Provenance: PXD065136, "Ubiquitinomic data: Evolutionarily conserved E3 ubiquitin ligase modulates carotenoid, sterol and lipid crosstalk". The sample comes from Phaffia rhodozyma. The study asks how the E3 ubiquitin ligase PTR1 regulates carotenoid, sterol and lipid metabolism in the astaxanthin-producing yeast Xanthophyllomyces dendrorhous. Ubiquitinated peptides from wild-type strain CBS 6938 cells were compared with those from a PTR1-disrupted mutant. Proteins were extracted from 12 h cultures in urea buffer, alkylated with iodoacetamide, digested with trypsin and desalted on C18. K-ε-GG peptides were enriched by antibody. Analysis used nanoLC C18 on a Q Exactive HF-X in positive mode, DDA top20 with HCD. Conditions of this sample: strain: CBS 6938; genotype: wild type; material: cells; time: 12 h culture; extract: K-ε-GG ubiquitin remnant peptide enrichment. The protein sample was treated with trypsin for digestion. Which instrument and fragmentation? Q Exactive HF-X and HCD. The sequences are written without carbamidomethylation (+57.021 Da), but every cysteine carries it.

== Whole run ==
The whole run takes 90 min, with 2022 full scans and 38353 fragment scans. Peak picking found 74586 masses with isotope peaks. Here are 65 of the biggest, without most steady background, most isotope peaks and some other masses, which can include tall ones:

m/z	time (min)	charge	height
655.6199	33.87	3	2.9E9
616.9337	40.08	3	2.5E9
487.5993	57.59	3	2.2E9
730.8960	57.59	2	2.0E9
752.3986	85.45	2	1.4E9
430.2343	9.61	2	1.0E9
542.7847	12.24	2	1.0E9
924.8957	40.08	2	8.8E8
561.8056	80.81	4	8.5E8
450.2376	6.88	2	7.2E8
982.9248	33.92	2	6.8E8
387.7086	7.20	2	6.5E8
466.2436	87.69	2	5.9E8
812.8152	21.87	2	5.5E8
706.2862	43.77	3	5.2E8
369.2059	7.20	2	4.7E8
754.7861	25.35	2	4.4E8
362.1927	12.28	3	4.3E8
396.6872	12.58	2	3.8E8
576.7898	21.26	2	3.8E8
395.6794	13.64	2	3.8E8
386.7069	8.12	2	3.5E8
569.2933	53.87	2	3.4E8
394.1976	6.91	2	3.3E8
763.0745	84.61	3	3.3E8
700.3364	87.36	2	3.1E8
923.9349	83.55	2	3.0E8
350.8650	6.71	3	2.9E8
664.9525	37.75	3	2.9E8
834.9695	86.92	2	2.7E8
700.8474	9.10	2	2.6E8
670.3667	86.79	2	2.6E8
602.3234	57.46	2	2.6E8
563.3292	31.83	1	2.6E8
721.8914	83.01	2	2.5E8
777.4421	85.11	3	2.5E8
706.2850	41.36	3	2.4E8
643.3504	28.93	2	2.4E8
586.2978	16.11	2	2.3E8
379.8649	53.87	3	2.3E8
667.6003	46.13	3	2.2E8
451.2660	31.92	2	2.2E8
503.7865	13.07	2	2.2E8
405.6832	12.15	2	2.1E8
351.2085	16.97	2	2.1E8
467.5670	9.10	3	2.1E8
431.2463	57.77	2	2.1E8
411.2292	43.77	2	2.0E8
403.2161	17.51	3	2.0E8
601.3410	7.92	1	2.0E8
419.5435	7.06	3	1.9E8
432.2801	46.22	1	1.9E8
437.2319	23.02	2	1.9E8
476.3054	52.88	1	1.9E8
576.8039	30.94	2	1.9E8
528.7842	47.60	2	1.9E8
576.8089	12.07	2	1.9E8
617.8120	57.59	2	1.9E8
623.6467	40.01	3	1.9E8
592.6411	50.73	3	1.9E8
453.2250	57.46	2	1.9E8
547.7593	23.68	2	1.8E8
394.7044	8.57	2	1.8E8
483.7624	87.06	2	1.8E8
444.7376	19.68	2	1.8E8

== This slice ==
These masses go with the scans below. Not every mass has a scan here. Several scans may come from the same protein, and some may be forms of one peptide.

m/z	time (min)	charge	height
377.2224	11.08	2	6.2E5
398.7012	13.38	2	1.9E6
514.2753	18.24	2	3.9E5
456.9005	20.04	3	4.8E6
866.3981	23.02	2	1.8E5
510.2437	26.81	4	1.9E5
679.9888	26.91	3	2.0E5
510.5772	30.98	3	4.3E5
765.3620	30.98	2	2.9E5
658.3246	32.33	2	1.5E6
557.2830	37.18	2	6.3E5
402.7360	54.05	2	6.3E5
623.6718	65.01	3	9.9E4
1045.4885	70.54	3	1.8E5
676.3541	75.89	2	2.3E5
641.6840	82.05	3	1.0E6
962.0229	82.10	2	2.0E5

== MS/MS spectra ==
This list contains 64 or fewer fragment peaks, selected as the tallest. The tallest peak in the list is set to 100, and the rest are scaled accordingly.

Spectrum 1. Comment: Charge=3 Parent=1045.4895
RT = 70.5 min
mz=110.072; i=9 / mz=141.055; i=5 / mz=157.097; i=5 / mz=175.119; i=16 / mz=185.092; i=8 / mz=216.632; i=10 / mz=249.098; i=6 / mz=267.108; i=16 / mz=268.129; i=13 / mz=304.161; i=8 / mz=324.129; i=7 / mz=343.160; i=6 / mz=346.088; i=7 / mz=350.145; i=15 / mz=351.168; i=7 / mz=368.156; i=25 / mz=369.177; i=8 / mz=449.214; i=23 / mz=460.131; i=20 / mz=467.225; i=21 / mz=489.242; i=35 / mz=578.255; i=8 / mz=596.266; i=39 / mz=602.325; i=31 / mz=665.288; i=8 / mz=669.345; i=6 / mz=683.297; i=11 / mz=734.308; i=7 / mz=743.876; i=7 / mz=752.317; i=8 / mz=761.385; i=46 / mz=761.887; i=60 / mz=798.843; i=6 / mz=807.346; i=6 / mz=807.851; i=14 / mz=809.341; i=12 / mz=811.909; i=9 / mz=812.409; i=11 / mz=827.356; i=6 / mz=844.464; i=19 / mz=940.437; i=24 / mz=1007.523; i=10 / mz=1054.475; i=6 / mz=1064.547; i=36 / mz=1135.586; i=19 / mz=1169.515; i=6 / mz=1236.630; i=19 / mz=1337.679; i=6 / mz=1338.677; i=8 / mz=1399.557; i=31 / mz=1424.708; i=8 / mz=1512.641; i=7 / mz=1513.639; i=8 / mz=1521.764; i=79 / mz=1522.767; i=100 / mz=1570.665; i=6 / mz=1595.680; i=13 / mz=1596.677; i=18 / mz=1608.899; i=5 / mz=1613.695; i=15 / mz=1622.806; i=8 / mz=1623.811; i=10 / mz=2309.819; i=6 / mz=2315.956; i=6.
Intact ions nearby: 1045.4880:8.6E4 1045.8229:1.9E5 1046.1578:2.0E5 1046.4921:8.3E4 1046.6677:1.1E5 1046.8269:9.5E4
Ranking: {"(ac)-SHTVESSGINDDDLTPSTTAGYK(gg)LGQER": "99%"}
From: Rho GDP-dissociation inhibitor (A0A0F7SX49, Phaffia rhodozyma)
Fragment assignments:
110.072,imm. H
157.097,int PS-CO
175.119,y1
185.092,int PS
249.098,b2-H2O
267.108,b2
304.161,y2
343.160,int IND
346.088,int DDD
350.145,b3-H2O
368.156,b3
449.214,b4-H2O
460.131,int NDDD
467.225,b4
489.242,y4
578.255,b5-H2O
596.266,b5
602.325,y5
665.288,b6-H2O
669.345,y11++
683.297,b6
752.317,b7-H2O
761.385,y13++
761.887,y13++ M+1
798.843,b15-NH3++
807.346,b15++
809.341,b8-H2O
811.909,y14++
812.409,y14++ M+1
827.356,b8
844.464,y6
940.437,b9
1007.523,y7
1054.475,b10
1064.547,y8
1135.586,y9
1169.515,b11
1236.630,y10
1337.679,y11
1338.677,y11 M+1
1399.557,b13
1424.708,y12
1512.641,b14
1513.639,b14 M+1
1521.764,y13
1522.767,y13 M+1
1595.680,b15-H2O
1596.677,b15-NH3
1613.695,b15
1622.806,y14
1623.811,y14 M+1

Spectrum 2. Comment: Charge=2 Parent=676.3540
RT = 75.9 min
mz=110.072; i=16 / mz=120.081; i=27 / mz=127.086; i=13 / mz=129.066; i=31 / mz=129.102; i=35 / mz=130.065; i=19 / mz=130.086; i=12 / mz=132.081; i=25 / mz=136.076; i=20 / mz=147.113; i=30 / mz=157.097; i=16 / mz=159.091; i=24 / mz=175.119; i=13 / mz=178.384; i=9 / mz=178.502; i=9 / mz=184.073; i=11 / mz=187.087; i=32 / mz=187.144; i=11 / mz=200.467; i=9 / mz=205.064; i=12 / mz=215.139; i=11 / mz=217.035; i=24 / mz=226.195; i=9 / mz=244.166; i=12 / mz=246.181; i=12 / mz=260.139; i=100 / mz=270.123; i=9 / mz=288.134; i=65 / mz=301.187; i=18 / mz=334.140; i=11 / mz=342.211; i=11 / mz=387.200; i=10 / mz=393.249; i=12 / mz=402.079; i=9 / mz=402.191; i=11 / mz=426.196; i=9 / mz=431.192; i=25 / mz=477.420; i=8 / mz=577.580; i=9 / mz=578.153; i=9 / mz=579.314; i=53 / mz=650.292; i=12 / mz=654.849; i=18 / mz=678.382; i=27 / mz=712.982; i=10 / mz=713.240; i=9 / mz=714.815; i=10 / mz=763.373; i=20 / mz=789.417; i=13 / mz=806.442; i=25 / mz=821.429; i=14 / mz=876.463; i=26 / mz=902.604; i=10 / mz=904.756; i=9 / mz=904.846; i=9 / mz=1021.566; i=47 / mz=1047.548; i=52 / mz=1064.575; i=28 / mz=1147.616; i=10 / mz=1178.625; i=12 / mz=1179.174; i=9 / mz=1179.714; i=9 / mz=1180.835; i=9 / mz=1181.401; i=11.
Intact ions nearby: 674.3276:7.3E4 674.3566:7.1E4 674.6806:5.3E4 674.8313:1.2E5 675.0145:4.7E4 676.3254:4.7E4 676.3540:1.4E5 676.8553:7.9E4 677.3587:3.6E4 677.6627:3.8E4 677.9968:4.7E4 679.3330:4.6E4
Ranking: none found

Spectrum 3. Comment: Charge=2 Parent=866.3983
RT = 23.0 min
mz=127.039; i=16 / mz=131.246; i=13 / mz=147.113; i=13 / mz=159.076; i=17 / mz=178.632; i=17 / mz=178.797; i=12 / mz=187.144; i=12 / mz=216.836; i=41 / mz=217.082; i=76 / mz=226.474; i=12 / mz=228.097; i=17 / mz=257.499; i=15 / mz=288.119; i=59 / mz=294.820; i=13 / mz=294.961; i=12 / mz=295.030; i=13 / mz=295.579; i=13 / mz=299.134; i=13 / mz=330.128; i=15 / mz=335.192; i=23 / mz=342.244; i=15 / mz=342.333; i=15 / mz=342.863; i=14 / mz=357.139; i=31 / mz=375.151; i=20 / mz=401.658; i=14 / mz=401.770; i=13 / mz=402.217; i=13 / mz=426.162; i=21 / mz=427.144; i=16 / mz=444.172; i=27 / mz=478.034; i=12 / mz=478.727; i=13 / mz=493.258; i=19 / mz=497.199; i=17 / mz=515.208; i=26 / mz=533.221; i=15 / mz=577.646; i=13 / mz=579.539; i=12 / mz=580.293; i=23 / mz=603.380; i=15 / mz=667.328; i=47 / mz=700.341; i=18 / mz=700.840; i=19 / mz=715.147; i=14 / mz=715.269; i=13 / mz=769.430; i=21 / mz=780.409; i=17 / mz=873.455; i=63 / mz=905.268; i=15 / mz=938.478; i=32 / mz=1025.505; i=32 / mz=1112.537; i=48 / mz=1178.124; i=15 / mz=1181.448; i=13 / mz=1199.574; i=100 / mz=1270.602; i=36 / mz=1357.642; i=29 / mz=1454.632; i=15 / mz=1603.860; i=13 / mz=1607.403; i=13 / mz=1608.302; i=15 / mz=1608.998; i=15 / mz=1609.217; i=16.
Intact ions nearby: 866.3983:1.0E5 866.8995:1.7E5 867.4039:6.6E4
Ranking: {"TDASSASSSASLSSSASTK": "99%"}
From: Uncharacterized protein (A0A0F7ST80, Phaffia rhodozyma)
Fragment assignments:
147.113,y1
159.076,int AS
217.082,b2
288.119,b3
335.192,y3
357.139,b4-H2O
375.151,b4
444.172,b5-H2O
493.258,y5
515.208,b6-H2O
533.221,b6
580.293,y6
667.328,y7
780.409,y8
938.478,y10
1025.505,y11
1112.537,y12
1199.574,y13
1270.602,y14
1357.642,y15

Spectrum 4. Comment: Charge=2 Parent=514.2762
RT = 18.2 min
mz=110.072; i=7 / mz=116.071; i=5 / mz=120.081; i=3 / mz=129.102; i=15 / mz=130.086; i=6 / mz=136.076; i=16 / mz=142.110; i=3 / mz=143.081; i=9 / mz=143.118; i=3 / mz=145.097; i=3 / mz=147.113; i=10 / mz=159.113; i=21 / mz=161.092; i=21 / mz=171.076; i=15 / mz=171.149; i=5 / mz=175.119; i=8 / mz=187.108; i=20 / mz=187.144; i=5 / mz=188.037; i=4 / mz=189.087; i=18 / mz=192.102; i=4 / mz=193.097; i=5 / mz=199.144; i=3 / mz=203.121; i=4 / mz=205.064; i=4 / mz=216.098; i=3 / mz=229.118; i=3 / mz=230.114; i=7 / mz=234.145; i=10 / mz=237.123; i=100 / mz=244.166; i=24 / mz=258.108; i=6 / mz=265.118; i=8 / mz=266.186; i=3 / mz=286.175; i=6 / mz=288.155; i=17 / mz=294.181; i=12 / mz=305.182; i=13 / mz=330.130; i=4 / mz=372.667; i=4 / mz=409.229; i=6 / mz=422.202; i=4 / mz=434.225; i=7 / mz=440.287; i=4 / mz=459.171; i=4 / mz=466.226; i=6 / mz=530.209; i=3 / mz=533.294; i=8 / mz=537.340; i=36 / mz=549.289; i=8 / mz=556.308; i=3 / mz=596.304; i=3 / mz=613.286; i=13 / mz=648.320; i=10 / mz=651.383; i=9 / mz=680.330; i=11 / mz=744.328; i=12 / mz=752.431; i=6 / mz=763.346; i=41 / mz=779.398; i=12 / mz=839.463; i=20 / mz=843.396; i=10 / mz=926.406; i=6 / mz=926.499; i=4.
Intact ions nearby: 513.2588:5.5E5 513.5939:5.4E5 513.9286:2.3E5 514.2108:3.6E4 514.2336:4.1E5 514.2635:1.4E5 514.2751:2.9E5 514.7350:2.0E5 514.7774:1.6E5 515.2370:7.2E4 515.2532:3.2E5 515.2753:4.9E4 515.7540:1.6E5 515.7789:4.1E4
Ranking: {"TSSTNPPVPK": "99%"}
From: DUF4604 domain-containing protein (A0A0F7SVJ3, Phaffia rhodozyma)
Fragment assignments:
129.102,y1-H2O
130.086,y1-NH3
147.113,y1
161.092,a2
171.076,b2-H2O
189.087,b2
244.166,y2
258.108,b3-H2O
294.181,int PPV
440.287,y4
537.340,y5
651.383,y6
752.431,y7
839.463,y8
926.499,y9
Probably co-isolated: TYDDVEASK (2+, m/z 514.23): y2 234.145, b2 265.118, y3 305.182, y4 434.225, y5 533.294, y6 648.320, y7 763.346, y8 926.406

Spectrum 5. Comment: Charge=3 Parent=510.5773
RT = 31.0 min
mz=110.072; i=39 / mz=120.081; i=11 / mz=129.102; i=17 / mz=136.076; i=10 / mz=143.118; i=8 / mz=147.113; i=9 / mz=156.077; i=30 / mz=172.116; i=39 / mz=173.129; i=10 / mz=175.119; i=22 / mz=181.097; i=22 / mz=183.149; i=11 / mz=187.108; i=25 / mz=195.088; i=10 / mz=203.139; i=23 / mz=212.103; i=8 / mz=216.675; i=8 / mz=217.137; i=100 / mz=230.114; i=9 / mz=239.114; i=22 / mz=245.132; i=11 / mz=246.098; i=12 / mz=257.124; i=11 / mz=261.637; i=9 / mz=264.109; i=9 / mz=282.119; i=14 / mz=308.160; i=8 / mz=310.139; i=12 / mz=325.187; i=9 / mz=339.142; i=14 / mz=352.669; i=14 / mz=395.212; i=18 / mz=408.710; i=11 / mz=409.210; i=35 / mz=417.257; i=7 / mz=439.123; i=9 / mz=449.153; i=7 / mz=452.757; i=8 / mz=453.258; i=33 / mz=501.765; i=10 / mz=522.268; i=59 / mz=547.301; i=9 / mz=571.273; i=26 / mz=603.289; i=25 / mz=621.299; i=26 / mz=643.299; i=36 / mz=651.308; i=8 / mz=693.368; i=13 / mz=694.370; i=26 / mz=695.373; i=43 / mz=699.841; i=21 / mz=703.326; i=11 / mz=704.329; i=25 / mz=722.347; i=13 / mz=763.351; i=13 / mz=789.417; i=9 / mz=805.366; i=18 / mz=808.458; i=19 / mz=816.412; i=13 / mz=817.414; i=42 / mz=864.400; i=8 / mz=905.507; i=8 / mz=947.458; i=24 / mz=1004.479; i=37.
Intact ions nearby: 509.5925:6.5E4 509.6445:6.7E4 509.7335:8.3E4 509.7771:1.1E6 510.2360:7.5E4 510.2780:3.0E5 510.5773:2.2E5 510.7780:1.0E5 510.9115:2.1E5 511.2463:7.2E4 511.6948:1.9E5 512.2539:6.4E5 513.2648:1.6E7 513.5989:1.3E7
Ranking: {"MIGSHGPQAEPYSR": "99%"}
From: Rho GDP-dissociation inhibitor (A0A0F7SX49, Phaffia rhodozyma)
Fragment assignments:
110.072,imm. H
136.076,imm. Y
175.119,y1
217.137,a2
245.132,b2
261.637,y4++
264.109,int GSH-H2O
282.119,int GSH
339.142,int GSHG
352.669,y6-H2O++
522.268,y4
571.273,y10++
643.299,y12++
651.308,y5
699.841,y13++
704.329,y6-H2O
722.347,y6
947.458,y8
1004.479,y9

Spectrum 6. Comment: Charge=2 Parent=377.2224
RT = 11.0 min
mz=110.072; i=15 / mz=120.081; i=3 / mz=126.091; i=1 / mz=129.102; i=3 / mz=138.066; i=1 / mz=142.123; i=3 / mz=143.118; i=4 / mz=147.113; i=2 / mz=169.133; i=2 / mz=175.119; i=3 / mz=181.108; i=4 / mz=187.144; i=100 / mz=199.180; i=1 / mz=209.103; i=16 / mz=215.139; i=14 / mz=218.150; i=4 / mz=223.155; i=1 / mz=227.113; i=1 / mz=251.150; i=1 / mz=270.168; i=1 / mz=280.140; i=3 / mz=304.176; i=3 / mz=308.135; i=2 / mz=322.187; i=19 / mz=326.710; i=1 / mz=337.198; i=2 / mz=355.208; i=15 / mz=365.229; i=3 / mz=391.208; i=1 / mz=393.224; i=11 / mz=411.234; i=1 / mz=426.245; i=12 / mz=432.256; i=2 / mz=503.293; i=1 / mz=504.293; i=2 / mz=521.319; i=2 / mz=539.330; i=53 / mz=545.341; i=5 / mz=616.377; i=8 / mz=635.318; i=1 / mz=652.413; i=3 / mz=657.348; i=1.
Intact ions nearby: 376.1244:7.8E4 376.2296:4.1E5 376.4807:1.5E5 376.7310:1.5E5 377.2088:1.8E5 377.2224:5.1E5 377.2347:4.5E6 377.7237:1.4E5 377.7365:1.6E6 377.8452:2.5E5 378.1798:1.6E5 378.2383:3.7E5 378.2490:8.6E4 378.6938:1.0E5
Ranking: {"HAIIGSR": "85%", "HIAVTGR": "10%"}
From: Uncharacterized high-glucose-regulated protein (A0A0F7SKV4, Phaffia rhodozyma)
Fragment assignments for the leading candidate:
110.072,imm. H
175.119,y1
181.108,a2
209.103,b2
304.176,b3-H2O
322.187,b3
432.256,y4
545.341,y5
616.377,y6
Probably co-isolated: TILAHAK (2+, m/z 377.23): y1 147.113, b2 215.139, y2 218.150, y3 355.208, y4 426.245, y5 539.330, y6 652.413

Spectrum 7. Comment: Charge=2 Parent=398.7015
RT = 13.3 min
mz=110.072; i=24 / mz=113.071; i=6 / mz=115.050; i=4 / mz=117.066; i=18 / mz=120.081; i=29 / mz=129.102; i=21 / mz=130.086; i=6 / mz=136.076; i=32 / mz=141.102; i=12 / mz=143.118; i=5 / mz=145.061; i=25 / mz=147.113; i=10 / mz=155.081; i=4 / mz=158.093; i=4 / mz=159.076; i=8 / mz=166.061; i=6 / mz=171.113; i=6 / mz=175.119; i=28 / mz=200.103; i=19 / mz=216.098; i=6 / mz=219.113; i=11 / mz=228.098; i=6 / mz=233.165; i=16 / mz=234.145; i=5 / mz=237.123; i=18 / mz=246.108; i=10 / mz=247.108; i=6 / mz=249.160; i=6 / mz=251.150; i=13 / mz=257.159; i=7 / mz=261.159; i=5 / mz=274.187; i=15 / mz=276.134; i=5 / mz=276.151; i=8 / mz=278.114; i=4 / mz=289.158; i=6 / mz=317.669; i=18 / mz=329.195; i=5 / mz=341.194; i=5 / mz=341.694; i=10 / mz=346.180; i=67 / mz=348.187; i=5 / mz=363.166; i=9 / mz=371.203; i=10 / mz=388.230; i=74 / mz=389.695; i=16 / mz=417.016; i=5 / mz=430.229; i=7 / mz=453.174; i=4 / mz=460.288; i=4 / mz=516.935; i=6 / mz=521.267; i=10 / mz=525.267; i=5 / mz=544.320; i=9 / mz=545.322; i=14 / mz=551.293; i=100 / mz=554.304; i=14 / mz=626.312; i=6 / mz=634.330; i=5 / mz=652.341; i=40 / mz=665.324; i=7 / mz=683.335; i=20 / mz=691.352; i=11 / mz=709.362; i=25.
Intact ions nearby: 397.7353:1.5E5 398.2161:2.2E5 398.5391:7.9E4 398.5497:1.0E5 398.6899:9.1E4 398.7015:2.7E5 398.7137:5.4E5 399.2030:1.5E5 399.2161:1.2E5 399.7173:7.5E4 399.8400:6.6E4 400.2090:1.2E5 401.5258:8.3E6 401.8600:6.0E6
Ranking: {"SGTYNVR": "99%"}
From: Rho GDP-dissociation inhibitor (A0A0F7SX49, Phaffia rhodozyma)
Fragment assignments:
117.066,a2
136.076,imm. Y
145.061,b2
158.093,y1-NH3
159.076,int GT
175.119,y1
228.098,b3-H2O
246.108,b3
257.159,y2-NH3
274.187,y2
276.151,y4++
278.114,int YN
317.669,y5-H2O++
346.180,y6-H2O++
371.203,y3-NH3
388.230,y3
389.695,precursor-H2O++
551.293,y4
634.330,y5-H2O
652.341,y5
691.352,y6-H2O
709.362,y6

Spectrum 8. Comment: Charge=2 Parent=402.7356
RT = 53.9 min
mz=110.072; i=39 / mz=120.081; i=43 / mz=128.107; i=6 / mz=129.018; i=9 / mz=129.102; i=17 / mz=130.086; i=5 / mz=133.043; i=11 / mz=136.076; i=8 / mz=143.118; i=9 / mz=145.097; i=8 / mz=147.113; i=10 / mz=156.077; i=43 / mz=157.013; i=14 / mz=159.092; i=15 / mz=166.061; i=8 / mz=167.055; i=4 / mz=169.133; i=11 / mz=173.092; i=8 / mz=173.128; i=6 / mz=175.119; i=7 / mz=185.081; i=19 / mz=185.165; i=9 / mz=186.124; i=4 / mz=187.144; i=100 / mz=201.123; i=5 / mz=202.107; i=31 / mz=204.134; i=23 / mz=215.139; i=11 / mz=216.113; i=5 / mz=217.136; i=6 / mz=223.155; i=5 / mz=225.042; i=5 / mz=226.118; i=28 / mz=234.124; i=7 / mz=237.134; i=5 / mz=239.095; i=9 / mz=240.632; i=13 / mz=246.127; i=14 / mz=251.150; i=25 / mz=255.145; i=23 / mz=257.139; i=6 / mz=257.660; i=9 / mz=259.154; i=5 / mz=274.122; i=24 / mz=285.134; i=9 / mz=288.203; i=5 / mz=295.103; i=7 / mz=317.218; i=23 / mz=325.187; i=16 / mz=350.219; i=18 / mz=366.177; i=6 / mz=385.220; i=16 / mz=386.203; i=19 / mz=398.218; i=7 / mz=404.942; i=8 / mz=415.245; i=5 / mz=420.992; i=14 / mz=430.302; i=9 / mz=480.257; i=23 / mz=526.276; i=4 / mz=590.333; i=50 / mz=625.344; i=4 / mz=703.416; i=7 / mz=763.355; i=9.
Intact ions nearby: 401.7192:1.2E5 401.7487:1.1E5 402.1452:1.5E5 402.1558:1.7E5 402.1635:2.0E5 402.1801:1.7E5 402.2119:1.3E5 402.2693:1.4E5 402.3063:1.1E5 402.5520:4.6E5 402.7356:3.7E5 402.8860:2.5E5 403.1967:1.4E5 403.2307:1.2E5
Ranking: {"TLCLLGK": "99%"}
From: Uncharacterized conserved protein (A0A0F7SSR0, Phaffia rhodozyma)
Fragment assignments:
129.102,y1-H2O
130.086,y1-NH3
133.043,imm. C(cam)
147.113,y1
186.124,y2-H2O
187.144,a2
204.134,y2
215.139,b2
317.218,y3
430.302,y4
590.333,y5
703.416,y6

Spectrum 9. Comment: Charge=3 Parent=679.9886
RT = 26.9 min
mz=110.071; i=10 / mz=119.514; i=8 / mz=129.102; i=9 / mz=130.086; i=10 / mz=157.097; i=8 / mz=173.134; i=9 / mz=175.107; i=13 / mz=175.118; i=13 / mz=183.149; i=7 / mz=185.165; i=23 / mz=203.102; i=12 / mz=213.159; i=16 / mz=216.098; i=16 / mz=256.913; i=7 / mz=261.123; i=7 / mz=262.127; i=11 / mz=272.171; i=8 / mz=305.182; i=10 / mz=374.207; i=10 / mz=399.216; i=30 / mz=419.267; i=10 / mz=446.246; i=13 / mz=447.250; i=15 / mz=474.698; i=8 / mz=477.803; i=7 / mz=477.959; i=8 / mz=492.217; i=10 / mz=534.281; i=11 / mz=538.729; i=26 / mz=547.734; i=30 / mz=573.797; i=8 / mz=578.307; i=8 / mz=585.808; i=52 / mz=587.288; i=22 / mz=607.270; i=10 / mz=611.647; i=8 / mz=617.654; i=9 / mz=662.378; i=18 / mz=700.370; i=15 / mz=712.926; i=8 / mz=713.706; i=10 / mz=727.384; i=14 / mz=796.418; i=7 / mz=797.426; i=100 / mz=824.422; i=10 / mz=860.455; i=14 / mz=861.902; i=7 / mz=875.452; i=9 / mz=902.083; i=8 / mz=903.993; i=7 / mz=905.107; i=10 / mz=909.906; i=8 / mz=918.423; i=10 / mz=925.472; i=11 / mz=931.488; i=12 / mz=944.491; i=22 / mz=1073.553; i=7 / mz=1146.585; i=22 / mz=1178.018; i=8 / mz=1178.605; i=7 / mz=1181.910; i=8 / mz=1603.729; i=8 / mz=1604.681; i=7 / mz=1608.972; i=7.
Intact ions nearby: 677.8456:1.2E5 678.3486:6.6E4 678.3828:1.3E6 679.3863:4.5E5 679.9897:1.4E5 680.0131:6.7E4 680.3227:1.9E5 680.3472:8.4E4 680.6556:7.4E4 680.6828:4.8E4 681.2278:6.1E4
Ranking: {"TTNSHNSHSQFPLSNNPR": "90%"}
From: Guanine nucleotide exchange factor (A0A0F7SP92, Phaffia rhodozyma)
Fragment assignments:
110.071,imm. H
175.107,a2
175.118,y1
203.102,b2
272.171,y2
399.216,y7++
474.698,b9-H2O++
538.729,b10-H2O++
547.734,b10++
587.288,y5
700.370,y6
797.426,y7
909.906,y16-NH3++
918.423,y16++
944.491,y8

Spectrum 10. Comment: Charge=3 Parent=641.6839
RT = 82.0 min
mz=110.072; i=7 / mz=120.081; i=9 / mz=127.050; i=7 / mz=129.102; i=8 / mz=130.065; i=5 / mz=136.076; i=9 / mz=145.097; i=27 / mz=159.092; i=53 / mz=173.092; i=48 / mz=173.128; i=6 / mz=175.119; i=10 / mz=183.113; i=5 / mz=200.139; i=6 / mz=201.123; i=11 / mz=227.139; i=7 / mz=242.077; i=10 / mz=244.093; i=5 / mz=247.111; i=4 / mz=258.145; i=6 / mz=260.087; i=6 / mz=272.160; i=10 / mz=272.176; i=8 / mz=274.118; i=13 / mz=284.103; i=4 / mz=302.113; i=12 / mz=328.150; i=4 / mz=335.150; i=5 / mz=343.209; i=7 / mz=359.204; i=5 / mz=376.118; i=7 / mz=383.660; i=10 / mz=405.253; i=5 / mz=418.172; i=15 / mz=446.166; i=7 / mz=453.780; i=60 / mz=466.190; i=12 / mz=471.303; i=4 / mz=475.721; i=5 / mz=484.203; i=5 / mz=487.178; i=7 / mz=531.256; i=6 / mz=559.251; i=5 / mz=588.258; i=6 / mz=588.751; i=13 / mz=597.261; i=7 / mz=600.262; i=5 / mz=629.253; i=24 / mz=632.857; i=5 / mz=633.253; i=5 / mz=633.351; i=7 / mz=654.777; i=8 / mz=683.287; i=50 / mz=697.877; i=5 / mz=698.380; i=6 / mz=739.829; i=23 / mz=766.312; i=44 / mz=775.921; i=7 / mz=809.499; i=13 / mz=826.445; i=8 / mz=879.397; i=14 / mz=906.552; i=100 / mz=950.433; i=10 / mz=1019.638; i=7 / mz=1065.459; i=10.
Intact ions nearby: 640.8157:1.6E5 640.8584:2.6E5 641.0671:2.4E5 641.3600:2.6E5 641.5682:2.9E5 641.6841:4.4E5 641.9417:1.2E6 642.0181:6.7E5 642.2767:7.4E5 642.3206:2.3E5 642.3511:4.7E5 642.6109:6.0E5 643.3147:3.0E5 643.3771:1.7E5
Ranking: {"TAVTGVEDMLPPLQKPAR": "99%"}
From: Uncharacterized protein (A0A0F7ST80, Phaffia rhodozyma)
Fragment assignments:
145.097,a2
173.092,b2
175.119,y1
258.145,int VTG
272.160,b3
343.209,y3
376.118,int EDM
405.253,y7++
453.780,y8++
471.303,y4
633.351,y11++
697.877,y12++
698.380,y12++ M+1
775.921,y14++
809.499,y7
826.445,y15++
906.552,y8
1019.638,y9
Probably co-isolated: GSDWLGDQDAIHYMCR (3+, m/z 641.94): b3 260.087, y2 335.150, b4 446.166, y3 466.190, b5 559.251, y4 629.253, y5 766.312, y6 879.397, y7 950.433, y8 1065.459

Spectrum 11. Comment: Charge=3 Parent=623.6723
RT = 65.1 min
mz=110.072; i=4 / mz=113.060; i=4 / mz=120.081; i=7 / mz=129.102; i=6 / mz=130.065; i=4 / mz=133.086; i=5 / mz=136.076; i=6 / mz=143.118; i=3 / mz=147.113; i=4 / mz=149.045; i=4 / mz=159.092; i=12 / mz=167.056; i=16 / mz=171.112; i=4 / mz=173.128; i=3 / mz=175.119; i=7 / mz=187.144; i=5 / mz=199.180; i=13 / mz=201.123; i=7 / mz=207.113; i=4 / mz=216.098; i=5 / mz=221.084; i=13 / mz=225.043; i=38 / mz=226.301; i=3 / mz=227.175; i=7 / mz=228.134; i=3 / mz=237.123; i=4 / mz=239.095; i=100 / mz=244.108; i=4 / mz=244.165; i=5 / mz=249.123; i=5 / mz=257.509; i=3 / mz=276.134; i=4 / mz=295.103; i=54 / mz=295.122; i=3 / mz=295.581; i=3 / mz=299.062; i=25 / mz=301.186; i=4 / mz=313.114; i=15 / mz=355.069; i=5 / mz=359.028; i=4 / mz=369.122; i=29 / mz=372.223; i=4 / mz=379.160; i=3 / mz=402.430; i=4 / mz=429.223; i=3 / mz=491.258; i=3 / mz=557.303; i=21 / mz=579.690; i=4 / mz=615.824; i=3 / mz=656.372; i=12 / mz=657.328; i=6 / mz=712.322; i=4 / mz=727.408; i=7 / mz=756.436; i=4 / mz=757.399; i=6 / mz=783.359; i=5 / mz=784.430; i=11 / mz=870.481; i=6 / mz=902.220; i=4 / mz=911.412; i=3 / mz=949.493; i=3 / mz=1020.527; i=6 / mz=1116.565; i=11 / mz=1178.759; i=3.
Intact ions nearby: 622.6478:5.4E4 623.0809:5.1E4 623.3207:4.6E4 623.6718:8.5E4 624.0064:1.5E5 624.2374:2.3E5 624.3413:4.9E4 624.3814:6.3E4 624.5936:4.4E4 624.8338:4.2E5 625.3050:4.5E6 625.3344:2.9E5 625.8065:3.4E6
Ranking: {"WK(gg)ASLGLNTGAVGQAGPK": "99%"}
From: Rho GDP-dissociation inhibitor (A0A0F7SX49, Phaffia rhodozyma)
Fragment assignments:
129.102,y1-H2O
147.113,y1
159.092,imm. W
244.165,y2
301.186,y3
372.223,y4
429.223,b2
491.258,y11-H2O++
557.303,y6
656.372,y7
727.408,y8
757.399,b6
784.430,y9
870.481,b7

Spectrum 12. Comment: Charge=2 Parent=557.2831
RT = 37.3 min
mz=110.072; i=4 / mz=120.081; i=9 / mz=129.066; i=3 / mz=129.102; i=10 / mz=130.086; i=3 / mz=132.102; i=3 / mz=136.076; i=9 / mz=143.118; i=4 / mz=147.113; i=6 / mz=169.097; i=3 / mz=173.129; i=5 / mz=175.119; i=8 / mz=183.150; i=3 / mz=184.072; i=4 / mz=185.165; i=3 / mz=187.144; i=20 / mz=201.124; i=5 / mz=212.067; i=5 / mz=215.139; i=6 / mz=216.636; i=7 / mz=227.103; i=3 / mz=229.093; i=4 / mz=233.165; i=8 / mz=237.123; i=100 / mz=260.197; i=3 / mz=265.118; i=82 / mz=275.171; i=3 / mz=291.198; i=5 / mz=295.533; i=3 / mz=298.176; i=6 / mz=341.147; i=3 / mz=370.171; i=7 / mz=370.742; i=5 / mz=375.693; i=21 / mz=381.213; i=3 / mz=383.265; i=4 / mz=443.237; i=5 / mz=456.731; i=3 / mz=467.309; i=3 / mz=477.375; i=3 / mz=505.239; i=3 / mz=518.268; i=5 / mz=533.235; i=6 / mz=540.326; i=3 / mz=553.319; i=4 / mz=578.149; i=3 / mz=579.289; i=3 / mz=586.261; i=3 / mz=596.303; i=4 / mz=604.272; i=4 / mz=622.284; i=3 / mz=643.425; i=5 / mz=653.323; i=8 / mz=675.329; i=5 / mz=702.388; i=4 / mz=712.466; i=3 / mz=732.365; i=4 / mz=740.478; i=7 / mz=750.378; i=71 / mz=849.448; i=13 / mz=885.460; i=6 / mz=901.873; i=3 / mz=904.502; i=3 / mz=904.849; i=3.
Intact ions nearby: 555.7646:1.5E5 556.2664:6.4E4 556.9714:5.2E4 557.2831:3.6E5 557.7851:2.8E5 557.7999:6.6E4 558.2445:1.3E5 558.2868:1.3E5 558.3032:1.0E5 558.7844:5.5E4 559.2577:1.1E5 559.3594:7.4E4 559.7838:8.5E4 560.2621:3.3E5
Ranking: {"TYVPGSQYAK": "99%"}
From: Uncharacterized high-glucose-regulated protein (A0A0F7SKV4, Phaffia rhodozyma)
Fragment assignments:
129.102,y1-H2O
130.086,y1-NH3
136.076,imm. Y
147.113,y1
201.124,y2-NH3
237.123,a2
265.118,b2
370.171,int PGSQ
375.693,y7++
381.213,y3
533.235,int PGSQY
596.303,y5
604.272,int PGSQYA
653.323,y6
732.365,y7-H2O
750.378,y7
849.448,y8

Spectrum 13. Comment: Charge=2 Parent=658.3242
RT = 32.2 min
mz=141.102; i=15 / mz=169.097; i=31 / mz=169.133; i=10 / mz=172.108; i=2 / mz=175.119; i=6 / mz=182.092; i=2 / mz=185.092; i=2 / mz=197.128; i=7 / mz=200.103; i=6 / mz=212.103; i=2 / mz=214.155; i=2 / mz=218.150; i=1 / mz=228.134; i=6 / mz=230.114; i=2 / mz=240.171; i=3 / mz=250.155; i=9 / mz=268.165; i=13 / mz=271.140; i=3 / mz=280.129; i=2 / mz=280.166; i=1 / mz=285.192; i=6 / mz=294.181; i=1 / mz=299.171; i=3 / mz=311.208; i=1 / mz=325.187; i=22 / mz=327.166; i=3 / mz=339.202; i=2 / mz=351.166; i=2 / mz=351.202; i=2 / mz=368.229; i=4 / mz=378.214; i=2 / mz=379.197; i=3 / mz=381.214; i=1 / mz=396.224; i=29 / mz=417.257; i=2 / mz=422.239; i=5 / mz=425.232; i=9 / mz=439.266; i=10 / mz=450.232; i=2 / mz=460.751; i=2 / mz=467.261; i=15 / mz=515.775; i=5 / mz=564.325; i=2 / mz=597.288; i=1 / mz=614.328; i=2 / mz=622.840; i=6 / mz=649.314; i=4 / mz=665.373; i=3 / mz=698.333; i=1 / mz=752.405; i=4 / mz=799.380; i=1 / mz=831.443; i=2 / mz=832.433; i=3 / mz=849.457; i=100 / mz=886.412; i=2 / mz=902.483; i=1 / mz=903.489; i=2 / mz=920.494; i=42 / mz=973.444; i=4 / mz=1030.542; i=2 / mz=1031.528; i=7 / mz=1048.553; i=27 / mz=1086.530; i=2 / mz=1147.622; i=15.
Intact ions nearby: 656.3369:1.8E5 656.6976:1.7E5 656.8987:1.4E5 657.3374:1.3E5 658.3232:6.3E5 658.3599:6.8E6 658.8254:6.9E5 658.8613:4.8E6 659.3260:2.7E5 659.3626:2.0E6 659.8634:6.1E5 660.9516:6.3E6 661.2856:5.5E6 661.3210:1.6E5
Ranking: {"QTLSSTTSEYAK": "90%"}
From: ATP synthase subunit delta, mitochondrial (A0A0F7SPQ1, Phaffia rhodozyma)
Fragment assignments:
212.103,b2-H2O
218.150,y2
230.114,b2
325.187,b3-H2O
381.214,y3
597.288,y5
649.314,precursor-H2O++
698.333,y6
799.380,y7
886.412,y8
973.444,y9
1086.530,y10

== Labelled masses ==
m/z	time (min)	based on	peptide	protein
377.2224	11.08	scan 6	HAIIGSR	Uncharacterized high-glucose-regulated protein (A0A0F7SKV4)
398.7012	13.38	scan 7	SGTYNVR	Rho GDP-dissociation inhibitor (A0A0F7SX49)
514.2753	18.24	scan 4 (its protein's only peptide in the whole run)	TSSTNPPVPK	DUF4604 domain-containing protein (A0A0F7SVJ3) (rests on one peptide)
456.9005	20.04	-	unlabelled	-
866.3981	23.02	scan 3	TDASSASSSASLSSSASTK	Uncharacterized protein (A0A0F7ST80)
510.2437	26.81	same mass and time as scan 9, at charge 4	TTNSHNSHSQFPLSNNPR	Guanine nucleotide exchange factor (A0A0F7SP92)
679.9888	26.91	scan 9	TTNSHNSHSQFPLSNNPR	Guanine nucleotide exchange factor (A0A0F7SP92)
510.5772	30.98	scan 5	MIGSHGPQAEPYSR	Rho GDP-dissociation inhibitor (A0A0F7SX49)
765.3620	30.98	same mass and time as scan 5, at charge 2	MIGSHGPQAEPYSR	Rho GDP-dissociation inhibitor (A0A0F7SX49)
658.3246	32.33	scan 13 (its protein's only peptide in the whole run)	QTLSSTTSEYAK	ATP synthase subunit delta, mitochondrial (A0A0F7SPQ1) (rests on one peptide)
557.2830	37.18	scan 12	TYVPGSQYAK	Uncharacterized high-glucose-regulated protein (A0A0F7SKV4)
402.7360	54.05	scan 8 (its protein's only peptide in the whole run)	TLCLLGK	Uncharacterized conserved protein (A0A0F7SSR0) (rests on one peptide)
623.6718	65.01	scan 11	WK(gg)ASLGLNTGAVGQAGPK	Rho GDP-dissociation inhibitor (A0A0F7SX49)
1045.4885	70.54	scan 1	(ac)-SHTVESSGINDDDLTPSTTAGYK(gg)LGQER	Rho GDP-dissociation inhibitor (A0A0F7SX49)
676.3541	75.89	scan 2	unlabelled	-
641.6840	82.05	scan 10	TAVTGVEDMLPPLQKPAR	Uncharacterized protein (A0A0F7ST80)
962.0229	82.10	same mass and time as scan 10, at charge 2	TAVTGVEDMLPPLQKPAR	Uncharacterized protein (A0A0F7ST80)

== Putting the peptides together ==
- Scans 1, 5, 7 and 11: 4 peptides of Rho GDP-dissociation inhibitor (A0A0F7SX49, Phaffia rhodozyma). These scans cover residues 2-29, 47-64, 121-134 and 149-155 of its 179 residues.
- Scans 3 and 10: 2 peptides of Uncharacterized protein (A0A0F7ST80, Phaffia rhodozyma). These scans cover residues 42-60 and 152-169 of its 334 residues.
- Scans 6 and 12: 2 peptides of Uncharacterized high-glucose-regulated protein (A0A0F7SKV4, Phaffia rhodozyma). These scans cover residues 667-676 and 689-695 of its 1077 residues.